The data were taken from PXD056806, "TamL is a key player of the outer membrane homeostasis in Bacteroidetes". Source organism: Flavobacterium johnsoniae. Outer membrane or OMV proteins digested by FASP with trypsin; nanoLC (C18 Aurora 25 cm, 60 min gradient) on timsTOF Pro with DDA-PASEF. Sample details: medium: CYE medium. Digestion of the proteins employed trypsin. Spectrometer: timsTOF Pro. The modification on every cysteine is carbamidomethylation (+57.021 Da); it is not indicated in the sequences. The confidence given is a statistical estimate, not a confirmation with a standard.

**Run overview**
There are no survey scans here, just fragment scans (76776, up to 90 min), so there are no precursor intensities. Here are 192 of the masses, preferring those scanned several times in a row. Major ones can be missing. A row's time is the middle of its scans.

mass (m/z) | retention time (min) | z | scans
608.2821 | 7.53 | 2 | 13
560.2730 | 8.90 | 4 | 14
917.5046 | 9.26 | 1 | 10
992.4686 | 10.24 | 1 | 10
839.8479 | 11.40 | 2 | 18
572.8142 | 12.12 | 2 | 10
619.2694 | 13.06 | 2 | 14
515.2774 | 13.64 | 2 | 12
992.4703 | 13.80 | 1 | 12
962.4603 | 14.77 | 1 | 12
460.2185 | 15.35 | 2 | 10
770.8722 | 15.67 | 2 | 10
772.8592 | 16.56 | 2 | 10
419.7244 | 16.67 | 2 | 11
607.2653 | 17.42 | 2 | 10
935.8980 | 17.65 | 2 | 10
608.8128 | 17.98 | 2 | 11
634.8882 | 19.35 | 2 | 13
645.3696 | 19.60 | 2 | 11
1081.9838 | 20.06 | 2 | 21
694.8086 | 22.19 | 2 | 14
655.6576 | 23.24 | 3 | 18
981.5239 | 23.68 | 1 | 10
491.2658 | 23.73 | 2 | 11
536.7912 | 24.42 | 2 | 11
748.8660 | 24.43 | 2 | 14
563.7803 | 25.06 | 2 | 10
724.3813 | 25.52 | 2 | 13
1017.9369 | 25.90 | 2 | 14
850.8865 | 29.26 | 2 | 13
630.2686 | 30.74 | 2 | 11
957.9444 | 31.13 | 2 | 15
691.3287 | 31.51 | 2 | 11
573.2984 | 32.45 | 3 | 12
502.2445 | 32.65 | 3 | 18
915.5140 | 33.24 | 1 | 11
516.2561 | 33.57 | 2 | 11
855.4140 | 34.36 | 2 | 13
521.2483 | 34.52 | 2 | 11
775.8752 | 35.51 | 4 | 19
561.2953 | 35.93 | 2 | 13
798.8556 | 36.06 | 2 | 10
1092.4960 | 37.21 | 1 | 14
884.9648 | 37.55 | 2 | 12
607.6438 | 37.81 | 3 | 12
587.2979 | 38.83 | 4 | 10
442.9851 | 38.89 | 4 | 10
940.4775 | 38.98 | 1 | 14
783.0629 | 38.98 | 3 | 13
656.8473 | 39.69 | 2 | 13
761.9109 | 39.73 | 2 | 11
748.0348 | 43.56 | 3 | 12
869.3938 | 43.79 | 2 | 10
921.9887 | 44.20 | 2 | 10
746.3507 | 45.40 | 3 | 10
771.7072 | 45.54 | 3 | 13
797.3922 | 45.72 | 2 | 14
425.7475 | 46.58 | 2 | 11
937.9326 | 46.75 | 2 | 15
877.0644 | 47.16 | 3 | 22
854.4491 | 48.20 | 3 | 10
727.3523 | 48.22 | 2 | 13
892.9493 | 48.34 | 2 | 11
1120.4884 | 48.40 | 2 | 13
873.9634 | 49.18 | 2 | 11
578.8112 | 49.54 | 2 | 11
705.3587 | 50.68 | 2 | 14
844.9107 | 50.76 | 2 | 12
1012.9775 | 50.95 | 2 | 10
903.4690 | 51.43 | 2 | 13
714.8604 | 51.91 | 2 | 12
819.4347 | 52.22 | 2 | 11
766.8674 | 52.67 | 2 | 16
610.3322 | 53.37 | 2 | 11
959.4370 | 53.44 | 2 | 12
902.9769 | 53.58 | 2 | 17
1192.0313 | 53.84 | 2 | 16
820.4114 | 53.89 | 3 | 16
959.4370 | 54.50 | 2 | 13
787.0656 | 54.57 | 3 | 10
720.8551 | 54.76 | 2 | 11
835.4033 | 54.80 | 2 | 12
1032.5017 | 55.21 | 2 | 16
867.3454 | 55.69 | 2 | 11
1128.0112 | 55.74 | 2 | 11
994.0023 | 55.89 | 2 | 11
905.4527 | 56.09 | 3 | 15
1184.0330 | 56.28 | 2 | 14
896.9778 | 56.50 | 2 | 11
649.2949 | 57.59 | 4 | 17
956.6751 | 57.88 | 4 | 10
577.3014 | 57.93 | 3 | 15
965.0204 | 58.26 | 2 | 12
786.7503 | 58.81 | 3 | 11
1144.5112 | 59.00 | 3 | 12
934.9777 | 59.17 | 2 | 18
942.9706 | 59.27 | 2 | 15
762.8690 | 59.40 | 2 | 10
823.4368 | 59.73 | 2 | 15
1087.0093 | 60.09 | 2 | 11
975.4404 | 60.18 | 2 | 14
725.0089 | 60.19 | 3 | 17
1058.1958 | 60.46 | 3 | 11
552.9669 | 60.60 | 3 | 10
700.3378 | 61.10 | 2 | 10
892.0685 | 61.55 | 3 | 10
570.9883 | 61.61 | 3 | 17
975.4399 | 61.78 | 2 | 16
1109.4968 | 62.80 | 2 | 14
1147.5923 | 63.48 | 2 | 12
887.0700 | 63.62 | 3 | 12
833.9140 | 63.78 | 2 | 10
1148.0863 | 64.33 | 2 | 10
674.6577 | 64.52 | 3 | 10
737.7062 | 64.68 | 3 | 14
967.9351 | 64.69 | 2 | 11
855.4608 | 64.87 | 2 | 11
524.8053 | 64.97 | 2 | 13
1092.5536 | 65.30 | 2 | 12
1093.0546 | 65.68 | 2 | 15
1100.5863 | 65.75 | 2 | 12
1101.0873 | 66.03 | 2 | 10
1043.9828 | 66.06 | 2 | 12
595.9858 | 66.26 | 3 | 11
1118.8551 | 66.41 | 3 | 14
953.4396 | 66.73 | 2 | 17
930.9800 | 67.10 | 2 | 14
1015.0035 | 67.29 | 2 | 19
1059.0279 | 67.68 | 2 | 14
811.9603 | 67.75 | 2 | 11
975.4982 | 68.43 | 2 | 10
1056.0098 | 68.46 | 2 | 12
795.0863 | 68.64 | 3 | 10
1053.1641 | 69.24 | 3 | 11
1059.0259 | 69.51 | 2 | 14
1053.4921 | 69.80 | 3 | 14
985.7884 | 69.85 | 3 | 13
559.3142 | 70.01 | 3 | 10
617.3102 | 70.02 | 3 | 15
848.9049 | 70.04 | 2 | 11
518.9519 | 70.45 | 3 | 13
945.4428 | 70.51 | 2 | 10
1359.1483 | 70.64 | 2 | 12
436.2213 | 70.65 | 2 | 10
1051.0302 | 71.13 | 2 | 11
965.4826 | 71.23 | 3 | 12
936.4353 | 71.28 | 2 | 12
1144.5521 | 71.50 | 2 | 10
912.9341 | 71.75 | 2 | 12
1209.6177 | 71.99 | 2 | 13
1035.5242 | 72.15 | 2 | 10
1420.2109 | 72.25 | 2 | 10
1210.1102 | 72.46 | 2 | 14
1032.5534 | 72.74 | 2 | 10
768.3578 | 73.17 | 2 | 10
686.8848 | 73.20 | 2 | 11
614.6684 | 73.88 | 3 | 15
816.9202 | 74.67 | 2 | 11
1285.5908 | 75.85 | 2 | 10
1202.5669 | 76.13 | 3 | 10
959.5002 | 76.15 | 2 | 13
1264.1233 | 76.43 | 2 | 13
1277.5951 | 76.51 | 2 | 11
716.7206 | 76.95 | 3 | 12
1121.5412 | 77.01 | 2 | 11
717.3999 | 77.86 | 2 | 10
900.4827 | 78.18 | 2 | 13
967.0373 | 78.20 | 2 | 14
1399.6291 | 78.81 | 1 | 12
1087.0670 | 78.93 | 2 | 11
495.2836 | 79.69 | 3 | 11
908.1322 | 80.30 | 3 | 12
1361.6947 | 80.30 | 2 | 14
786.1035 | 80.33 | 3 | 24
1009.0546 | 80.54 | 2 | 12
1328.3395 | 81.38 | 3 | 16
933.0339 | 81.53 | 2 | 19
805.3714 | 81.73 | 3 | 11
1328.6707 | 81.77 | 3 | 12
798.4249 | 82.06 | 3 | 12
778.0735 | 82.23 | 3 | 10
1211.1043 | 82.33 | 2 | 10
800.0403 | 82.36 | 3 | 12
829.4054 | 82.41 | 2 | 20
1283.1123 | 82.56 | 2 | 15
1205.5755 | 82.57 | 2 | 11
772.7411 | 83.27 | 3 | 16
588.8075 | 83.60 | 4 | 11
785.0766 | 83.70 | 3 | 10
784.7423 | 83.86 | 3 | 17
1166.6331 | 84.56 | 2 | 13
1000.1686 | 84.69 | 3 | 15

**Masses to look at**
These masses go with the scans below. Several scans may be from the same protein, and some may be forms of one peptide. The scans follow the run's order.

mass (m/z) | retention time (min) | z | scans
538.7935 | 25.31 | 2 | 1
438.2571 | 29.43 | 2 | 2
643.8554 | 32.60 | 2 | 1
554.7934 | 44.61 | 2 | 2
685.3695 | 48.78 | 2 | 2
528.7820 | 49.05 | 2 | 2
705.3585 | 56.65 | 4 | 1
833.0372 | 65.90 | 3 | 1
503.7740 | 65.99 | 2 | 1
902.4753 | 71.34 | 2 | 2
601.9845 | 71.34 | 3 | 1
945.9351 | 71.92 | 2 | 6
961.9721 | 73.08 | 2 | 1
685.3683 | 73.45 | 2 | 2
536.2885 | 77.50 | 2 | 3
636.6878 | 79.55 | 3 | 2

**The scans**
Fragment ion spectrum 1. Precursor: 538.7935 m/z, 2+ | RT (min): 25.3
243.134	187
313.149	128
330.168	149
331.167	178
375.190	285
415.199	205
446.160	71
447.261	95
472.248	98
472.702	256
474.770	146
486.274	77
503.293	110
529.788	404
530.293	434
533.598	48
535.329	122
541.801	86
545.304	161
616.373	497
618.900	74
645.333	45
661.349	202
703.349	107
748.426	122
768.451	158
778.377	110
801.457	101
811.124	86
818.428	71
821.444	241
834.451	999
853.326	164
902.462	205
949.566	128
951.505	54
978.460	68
Proposed sequence: ELSMIKAER
Confidence in the match: secure
Source protein: L-proline dehydrogenase (SAMN05444388_11539, A0A1M6TKJ6)
Matched peaks: b2 at 243.134; b3 at 330.168; y4-NH3 at 486.274; y4 at 503.293; precursor-H2O^2 at 529.788; precursor-H2O^2 isotope at 530.293; y5 at 616.373; y7 at 834.451; b8 at 902.462

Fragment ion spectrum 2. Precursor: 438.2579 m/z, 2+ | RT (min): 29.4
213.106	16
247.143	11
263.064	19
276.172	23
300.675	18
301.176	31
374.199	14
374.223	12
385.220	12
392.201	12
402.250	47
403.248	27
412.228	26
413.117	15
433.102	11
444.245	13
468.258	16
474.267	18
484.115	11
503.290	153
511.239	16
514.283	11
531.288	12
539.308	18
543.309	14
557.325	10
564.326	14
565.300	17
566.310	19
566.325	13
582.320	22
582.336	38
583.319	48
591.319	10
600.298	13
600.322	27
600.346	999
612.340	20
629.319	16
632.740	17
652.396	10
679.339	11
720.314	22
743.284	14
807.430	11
Proposed sequence: FKPTGLGR
Confidence in the match: probable
Source protein: L-proline dehydrogenase (SAMN05444388_11539, A0A1M6TKJ6)
Matched peaks: b2 at 276.172; y6^2 at 300.675; y4-NH3 at 385.220; y4 at 402.250; b4 at 474.267; y5 at 503.290; b5 at 531.288; y6-H2O at 582.336; y6-NH3 at 583.319; y6 at 600.346

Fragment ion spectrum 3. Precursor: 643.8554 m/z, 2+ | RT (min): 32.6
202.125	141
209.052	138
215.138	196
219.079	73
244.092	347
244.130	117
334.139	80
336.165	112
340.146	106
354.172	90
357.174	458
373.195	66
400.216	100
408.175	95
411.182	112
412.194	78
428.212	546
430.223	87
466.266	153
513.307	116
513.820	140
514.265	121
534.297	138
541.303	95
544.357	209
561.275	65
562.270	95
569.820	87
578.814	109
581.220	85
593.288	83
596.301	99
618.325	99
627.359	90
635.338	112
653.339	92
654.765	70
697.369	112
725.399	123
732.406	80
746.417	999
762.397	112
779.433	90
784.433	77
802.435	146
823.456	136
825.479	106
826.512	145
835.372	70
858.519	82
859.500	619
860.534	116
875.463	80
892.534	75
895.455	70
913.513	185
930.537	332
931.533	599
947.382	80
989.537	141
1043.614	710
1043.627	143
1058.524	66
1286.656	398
Proposed sequence: NEIAISDQLRK
Confidence in the match: secure
Source protein: histidine kinase (Fjoh_0637, A5FM98)
Matched peaks: b2 at 244.092; b3-NH3 at 340.146; b3 at 357.174; a4 at 400.216; b4-NH3 at 411.182; b4 at 428.212; y9-H2O^2 at 513.307; b5 at 541.303; y4 at 544.357; precursor-NH3^2 at 635.338; y6 at 746.417; y7 at 859.500; y8-NH3 at 913.513; y8 at 930.537; y9 at 1043.627

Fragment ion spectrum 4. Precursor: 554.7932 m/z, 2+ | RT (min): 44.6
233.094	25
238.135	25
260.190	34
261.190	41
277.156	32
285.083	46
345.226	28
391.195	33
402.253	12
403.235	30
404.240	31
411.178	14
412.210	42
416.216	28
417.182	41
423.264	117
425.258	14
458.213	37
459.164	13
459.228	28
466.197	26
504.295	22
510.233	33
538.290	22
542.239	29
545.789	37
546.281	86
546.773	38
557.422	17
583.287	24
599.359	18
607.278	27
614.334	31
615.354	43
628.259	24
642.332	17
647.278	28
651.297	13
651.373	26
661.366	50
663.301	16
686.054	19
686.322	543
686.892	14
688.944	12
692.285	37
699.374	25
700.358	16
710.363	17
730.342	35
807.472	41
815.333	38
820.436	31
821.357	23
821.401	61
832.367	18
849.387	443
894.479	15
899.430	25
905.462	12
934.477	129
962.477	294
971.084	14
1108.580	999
Proposed sequence: WDRLDYLK
Confidence in the match: secure
Source protein: L-proline dehydrogenase (SAMN05444388_11539, A0A1M6TKJ6)
Matched peaks: int(YL) at 277.156; y6^2 at 404.240; y3 at 423.264; b3 at 458.213; y4 at 538.290; precursor-H2O^2 at 545.789; precursor-NH3^2 at 546.281; y5 at 651.373; b5 at 686.322; y6 at 807.472; b6-NH3 at 832.367; b6 at 849.387; y7-NH3 at 905.462; a7 at 934.477; b7 at 962.477; precursor at 1108.580

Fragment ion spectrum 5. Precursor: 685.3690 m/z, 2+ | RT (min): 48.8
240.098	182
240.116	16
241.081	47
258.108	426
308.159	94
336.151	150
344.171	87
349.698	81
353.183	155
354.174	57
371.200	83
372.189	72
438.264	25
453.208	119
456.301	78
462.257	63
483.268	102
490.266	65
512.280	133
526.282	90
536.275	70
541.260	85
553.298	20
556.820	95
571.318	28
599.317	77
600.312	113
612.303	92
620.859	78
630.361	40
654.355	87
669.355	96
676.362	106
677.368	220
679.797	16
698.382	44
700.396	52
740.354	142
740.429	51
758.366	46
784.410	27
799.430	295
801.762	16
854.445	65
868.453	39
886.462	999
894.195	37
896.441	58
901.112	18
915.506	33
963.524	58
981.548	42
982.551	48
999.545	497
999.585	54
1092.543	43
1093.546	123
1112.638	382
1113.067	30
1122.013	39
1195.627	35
Proposed sequence: EQLISTVSHDLK
Confidence in the match: secure
Source protein: histidine kinase (Fjoh_0637, A5FM98)
Matched peaks: b2-H2O at 240.098; b2-NH3 at 241.081; b2 at 258.108; y6^2 at 349.698; b3-H2O at 353.183; b3 at 371.200; int(SHDL) at 453.208; y4 at 512.280; b5-H2O at 553.298; y10^2 at 556.820; b5 at 571.318; y5 at 599.317; y11^2 at 620.859; b6-H2O at 654.355; precursor-H2O^2 at 676.362; y6 at 698.382; y7 at 799.430; y8-H2O at 868.453; y8 at 886.462; y9-H2O at 981.548; y9-H2O isotope at 982.551; y9 at 999.545; b10-H2O at 1092.543; y10 at 1112.638

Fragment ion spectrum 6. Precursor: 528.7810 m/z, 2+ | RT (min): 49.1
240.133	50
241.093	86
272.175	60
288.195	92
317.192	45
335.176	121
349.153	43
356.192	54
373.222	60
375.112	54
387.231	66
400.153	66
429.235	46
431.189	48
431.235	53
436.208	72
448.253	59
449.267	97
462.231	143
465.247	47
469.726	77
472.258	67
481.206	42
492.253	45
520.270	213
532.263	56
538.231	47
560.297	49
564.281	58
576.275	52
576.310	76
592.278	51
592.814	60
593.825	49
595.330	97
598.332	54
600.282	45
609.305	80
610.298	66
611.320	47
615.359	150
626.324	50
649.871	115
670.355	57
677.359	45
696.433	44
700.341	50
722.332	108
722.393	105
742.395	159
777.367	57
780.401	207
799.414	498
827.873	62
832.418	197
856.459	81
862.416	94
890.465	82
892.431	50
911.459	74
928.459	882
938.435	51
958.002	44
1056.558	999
Proposed sequence: KEGFFIGMK
Confidence in the match: secure
Source protein: L-proline dehydrogenase (SAMN05444388_11539, A0A1M6TKJ6)
Matched peaks: b2-H2O at 240.133; y3 at 335.176; y4-NH3 at 431.235; y4 at 448.253; b4 at 462.231; int(GFFI) at 465.247; int(EGFF) at 481.206; precursor-NH3^2 at 520.270; b5-NH3 at 592.278; y5 at 595.330; b5 at 609.305; b6 at 722.393; y6 at 742.395; y7 at 799.414; b8-H2O at 892.431; y8 at 928.459; precursor at 1056.558

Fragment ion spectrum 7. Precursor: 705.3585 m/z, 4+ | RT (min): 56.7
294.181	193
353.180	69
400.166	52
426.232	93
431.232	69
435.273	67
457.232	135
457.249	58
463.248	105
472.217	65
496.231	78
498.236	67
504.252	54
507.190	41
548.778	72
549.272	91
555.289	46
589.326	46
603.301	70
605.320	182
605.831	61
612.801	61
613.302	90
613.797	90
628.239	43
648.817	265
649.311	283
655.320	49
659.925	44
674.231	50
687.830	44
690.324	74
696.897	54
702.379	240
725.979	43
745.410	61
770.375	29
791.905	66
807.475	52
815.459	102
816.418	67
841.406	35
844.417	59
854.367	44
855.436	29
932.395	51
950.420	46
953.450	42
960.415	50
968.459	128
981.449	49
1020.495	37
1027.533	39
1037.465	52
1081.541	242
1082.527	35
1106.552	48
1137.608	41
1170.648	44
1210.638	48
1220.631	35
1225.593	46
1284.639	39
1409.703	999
Proposed sequence: no confident match

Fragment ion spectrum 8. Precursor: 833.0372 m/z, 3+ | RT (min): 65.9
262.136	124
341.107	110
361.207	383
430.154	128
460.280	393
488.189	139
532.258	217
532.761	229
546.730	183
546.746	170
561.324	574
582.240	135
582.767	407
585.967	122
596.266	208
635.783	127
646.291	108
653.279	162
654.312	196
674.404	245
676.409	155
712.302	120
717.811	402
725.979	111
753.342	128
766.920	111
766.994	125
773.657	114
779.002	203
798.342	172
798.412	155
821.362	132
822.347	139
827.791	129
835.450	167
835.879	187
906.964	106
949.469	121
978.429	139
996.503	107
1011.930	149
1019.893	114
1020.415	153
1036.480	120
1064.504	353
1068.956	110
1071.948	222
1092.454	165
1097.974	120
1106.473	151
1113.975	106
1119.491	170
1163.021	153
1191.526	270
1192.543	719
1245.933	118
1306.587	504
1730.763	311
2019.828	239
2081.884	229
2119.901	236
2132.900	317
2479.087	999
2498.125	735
Proposed sequence: ATVFDHFCGGVNENDCLTVVDK
Confidence in the match: probable
Source protein: L-proline dehydrogenase (SAMN05444388_11539, A0A1M6TKJ6)
Matched peaks: y2 at 262.136; y3 at 361.207; y4 at 460.280; y9^2 at 532.258; y9^2 isotope at 532.761; b10^2 at 546.730; y5 at 561.324; b11^2 at 596.266; b12^2 at 653.279; y6 at 674.404; b13^2 at 717.811; y8 at 949.469; b8 at 978.429; b19^2 at 1068.956; b10 at 1092.454; y20^2 at 1163.021; b11 at 1191.526; y10 at 1192.543; y11 at 1306.587; b18-H2O at 2019.828; b19-NH3 at 2119.901

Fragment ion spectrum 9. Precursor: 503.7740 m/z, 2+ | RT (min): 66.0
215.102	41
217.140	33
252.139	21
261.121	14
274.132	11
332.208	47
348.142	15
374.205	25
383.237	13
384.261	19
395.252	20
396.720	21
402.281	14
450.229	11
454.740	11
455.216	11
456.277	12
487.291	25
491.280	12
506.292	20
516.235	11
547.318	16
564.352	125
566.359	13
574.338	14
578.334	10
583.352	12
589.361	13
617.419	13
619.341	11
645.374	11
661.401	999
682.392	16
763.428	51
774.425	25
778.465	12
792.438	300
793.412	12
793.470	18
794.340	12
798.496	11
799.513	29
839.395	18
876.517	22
Proposed sequence: DVMPYLIR
Confidence in the match: probable
Source protein: L-proline dehydrogenase (SAMN05444388_11539, A0A1M6TKJ6)
Matched peaks: b2 at 215.102; int(PY) at 261.121; int(PYL) at 374.205; y3-NH3 at 384.261; y6^2 at 396.720; int(PYLI) at 487.291; y4-NH3 at 547.318; y4 at 564.352; y5 at 661.401; y6 at 792.438

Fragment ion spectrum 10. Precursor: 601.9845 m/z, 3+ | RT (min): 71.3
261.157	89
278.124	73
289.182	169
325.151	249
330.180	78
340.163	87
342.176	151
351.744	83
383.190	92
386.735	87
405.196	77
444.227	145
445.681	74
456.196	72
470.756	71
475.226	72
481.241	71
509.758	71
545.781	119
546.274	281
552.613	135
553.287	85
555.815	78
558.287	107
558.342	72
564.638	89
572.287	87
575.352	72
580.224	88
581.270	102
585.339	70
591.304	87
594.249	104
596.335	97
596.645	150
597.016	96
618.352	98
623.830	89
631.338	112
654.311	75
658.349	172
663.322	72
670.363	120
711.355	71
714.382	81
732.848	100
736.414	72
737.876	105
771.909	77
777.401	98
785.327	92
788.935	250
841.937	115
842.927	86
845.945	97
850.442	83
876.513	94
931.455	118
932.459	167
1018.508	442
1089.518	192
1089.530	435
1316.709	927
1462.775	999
Proposed sequence: NNLFLLASHYNIDAAK
Confidence in the match: probable
Source protein: Outer membrane efflux protein (Fjoh_2733, A5FGB1)
Matched peaks: y3 at 289.182; b3-NH3 at 325.151; b3 at 342.176; y9^2 at 509.758; y6 at 631.338; y12^2 at 658.349; y8 at 931.455; y9 at 1018.508; y10 at 1089.530; y13 at 1462.775

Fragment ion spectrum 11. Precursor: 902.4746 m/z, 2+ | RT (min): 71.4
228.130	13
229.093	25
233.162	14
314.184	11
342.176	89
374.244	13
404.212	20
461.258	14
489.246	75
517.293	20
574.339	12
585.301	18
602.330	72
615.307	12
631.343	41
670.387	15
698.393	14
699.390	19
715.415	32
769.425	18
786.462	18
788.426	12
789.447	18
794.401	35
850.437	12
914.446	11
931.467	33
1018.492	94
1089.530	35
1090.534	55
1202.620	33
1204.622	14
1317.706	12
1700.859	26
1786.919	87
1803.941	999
Same neutral mass as scan 10, in a different charge state and at about the same time. Shared peaks include that scan's b3, y6, y8, y9 and y10.
Proposed sequence: NNLFLLASHYNIDAAK
Confidence in the match: secure
Source protein: Outer membrane efflux protein (Fjoh_2733, A5FGB1)
Matched peaks: b2 at 229.093; a3 at 314.184; b3 at 342.176; int(LFL) at 374.244; y4 at 404.212; b4 at 489.246; y5 at 517.293; b5-NH3 at 585.301; b5 at 602.330; y6 at 631.343; b6-NH3 at 698.393; b6 at 715.415; b7-NH3 at 769.425; b7 at 786.462; y14^2 at 788.426; y7 at 794.401; y8-NH3 at 914.446; y8 at 931.467; y9 at 1018.492; y10 at 1089.530; y11 at 1202.620; precursor at 1803.941

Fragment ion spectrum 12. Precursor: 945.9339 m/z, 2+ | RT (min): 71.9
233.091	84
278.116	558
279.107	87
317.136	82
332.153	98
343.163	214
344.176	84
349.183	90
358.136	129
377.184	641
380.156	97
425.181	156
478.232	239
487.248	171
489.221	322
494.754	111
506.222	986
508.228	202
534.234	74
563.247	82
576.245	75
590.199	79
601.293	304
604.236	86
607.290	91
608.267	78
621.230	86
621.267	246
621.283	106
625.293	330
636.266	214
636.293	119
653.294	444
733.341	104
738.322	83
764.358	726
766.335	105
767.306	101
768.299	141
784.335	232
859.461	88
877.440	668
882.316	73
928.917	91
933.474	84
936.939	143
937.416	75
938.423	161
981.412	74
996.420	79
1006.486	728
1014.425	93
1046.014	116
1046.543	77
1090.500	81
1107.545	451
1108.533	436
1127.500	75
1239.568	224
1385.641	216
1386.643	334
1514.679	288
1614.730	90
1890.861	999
Proposed sequence: none found
Some peaks fit a peptide that may have been co-isolated: YNVEFMTQIYNDQPK (2+, m/z 945.44): b2 at 278.116; b3 at 377.184; y4 at 487.248; b4 at 506.222; y5 at 601.293; b5 at 653.294; y6 at 764.358; b6 at 784.335; y7 at 877.440

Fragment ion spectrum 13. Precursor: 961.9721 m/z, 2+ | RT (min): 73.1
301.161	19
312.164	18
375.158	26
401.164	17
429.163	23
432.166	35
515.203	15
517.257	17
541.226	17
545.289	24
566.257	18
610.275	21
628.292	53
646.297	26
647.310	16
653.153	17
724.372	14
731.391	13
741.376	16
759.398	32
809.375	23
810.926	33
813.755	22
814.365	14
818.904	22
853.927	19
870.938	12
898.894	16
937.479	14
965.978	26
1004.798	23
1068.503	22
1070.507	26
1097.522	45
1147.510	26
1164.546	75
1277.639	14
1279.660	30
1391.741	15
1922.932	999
Proposed sequence: NSTETIIPDVSKDDFNK
Confidence in the match: probable
Source protein: Outer membrane efflux protein (Fjoh_2733, A5FGB1)
Matched peaks: b4 at 432.166; b5-H2O at 515.203; b6-H2O at 628.292; b6 at 646.297; a7 at 731.391; b7-H2O at 741.376; b7 at 759.398; y14^2 at 810.926; y10-NH3 at 1147.510; y10 at 1164.546; y11 at 1277.639; precursor at 1922.932

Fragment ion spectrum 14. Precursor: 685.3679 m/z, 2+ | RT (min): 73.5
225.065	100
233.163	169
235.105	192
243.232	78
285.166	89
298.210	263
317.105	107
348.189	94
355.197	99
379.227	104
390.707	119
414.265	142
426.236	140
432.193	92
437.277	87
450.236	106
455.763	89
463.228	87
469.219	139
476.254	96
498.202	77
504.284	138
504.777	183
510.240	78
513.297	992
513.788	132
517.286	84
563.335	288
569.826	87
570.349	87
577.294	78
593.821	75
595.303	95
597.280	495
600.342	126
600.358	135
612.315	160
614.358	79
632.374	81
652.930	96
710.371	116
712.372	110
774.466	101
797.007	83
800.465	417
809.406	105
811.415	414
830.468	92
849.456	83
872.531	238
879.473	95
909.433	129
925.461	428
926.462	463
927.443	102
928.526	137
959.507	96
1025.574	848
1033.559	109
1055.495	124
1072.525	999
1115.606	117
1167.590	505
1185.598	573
Proposed sequence: AIIFNTLQMYR
Confidence in the match: secure
Source protein: L-proline dehydrogenase (SAMN05444388_11539, A0A1M6TKJ6)
Matched peaks: b3 at 298.210; y7^2 at 463.228; y3 at 469.219; y4 at 597.280; y5 at 710.371; y6 at 811.415; y7 at 925.461; y7 isotope at 926.462; y8-NH3 at 1055.495; y8 at 1072.525; y9-H2O at 1167.590; y9 at 1185.598

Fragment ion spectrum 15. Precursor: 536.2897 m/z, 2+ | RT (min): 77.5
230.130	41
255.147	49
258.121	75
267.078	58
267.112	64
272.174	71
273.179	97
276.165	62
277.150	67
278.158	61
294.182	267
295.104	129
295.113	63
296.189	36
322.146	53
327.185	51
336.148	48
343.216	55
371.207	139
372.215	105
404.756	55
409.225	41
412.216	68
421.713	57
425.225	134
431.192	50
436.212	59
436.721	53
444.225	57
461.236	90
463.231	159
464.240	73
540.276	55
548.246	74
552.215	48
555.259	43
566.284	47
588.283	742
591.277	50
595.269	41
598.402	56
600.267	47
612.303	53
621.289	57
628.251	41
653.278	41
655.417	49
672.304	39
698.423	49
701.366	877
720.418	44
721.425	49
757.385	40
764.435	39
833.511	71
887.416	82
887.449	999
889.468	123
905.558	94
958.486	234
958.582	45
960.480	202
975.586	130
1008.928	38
Proposed sequence: LAWIYMFK
Confidence in the match: secure
Source protein: DUF983 domain-containing protein (SAMN05444388_101178, A0A1M6RKD0)
Matched peaks: int(AW-CO) at 230.130; int(AW) at 258.121; y2-NH3 at 277.150; y2 at 294.182; int(YM) at 295.113; a3 at 343.216; b3 at 371.207; y3 at 425.225; y6^2 at 444.225; int(WIY) at 463.231; int(IYMF) at 555.259; y4 at 588.283; y5 at 701.366; y6 at 887.449; y7 at 958.486

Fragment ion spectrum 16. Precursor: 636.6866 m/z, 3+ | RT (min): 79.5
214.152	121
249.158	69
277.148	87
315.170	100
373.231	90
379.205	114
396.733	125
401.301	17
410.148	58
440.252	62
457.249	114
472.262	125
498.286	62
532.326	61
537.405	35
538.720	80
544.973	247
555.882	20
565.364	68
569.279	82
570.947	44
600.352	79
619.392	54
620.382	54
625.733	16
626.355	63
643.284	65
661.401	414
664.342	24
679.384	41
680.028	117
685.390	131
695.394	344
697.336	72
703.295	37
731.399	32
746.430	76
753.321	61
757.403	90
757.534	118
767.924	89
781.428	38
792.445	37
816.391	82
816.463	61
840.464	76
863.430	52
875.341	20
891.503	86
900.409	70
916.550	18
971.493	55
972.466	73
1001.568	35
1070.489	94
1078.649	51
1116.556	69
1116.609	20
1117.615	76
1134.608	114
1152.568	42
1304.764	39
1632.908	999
Relative to scan 9, this peptide measures about 901.50 Da heavier. Shared peaks include scan 9's y5 and y6. Moved by the same mass: scan 9's b2 to 1116.609 (b10 here).
Proposed sequence: YLPFGPVKDVMPYLIR
Confidence in the match: probable
Source protein: L-proline dehydrogenase (SAMN05444388_11539, A0A1M6TKJ6)
Matched peaks: a2 at 249.158; y6^2 at 396.733; y5 at 661.401; b12-NH3^2 at 664.342; y12-H2O^2 at 685.390; y13^2 at 767.924; y6 at 792.445; y14^2 at 816.463; y7 at 891.503; b10 at 1116.609; y9-NH3 at 1117.615

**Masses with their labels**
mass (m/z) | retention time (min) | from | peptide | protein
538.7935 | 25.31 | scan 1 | ELSMIKAER | L-proline dehydrogenase (A0A1M6TKJ6)
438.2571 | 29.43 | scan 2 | FKPTGLGR | L-proline dehydrogenase (A0A1M6TKJ6)
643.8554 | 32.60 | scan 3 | NEIAISDQLRK | histidine kinase (A5FM98)
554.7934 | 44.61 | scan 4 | WDRLDYLK | L-proline dehydrogenase (A0A1M6TKJ6)
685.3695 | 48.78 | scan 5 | EQLISTVSHDLK | histidine kinase (A5FM98)
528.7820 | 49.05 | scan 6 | KEGFFIGMK | L-proline dehydrogenase (A0A1M6TKJ6)
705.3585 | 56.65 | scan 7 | unknown | -
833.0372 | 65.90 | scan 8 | ATVFDHFCGGVNENDCLTVVDK | L-proline dehydrogenase (A0A1M6TKJ6)
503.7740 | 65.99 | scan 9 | DVMPYLIR | L-proline dehydrogenase (A0A1M6TKJ6)
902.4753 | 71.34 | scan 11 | NNLFLLASHYNIDAAK | Outer membrane efflux protein (A5FGB1)
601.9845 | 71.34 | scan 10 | NNLFLLASHYNIDAAK | Outer membrane efflux protein (A5FGB1)
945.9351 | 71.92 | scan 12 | unknown | -
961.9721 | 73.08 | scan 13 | NSTETIIPDVSKDDFNK | Outer membrane efflux protein (A5FGB1)
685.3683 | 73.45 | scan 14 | AIIFNTLQMYR | L-proline dehydrogenase (A0A1M6TKJ6)
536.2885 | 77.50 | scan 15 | LAWIYMFK | DUF983 domain-containing protein (A0A1M6RKD0)
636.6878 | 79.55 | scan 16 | YLPFGPVKDVMPYLIR | L-proline dehydrogenase (A0A1M6TKJ6)

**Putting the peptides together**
- Scans 1, 2, 4, 6, 8, 9, 14 and 16: 8 peptides of L-proline dehydrogenase (SAMN05444388_11539, A0A1M6TKJ6). These scans cover residues 59-80, 128-135, 206-224, 232-240, 345-360 and 375-383 of its 389 residues.
- Scans 3 and 5: 2 peptides of histidine kinase (Fjoh_0637, A5FM98). These scans cover residues 236-246 and 324-335 of its 813 residues.
- Scans 10, 11 and 13: 2 peptides of Outer membrane efflux protein (Fjoh_2733, A5FGB1). These scans cover residues 35-50 and 208-224 of its 415 residues.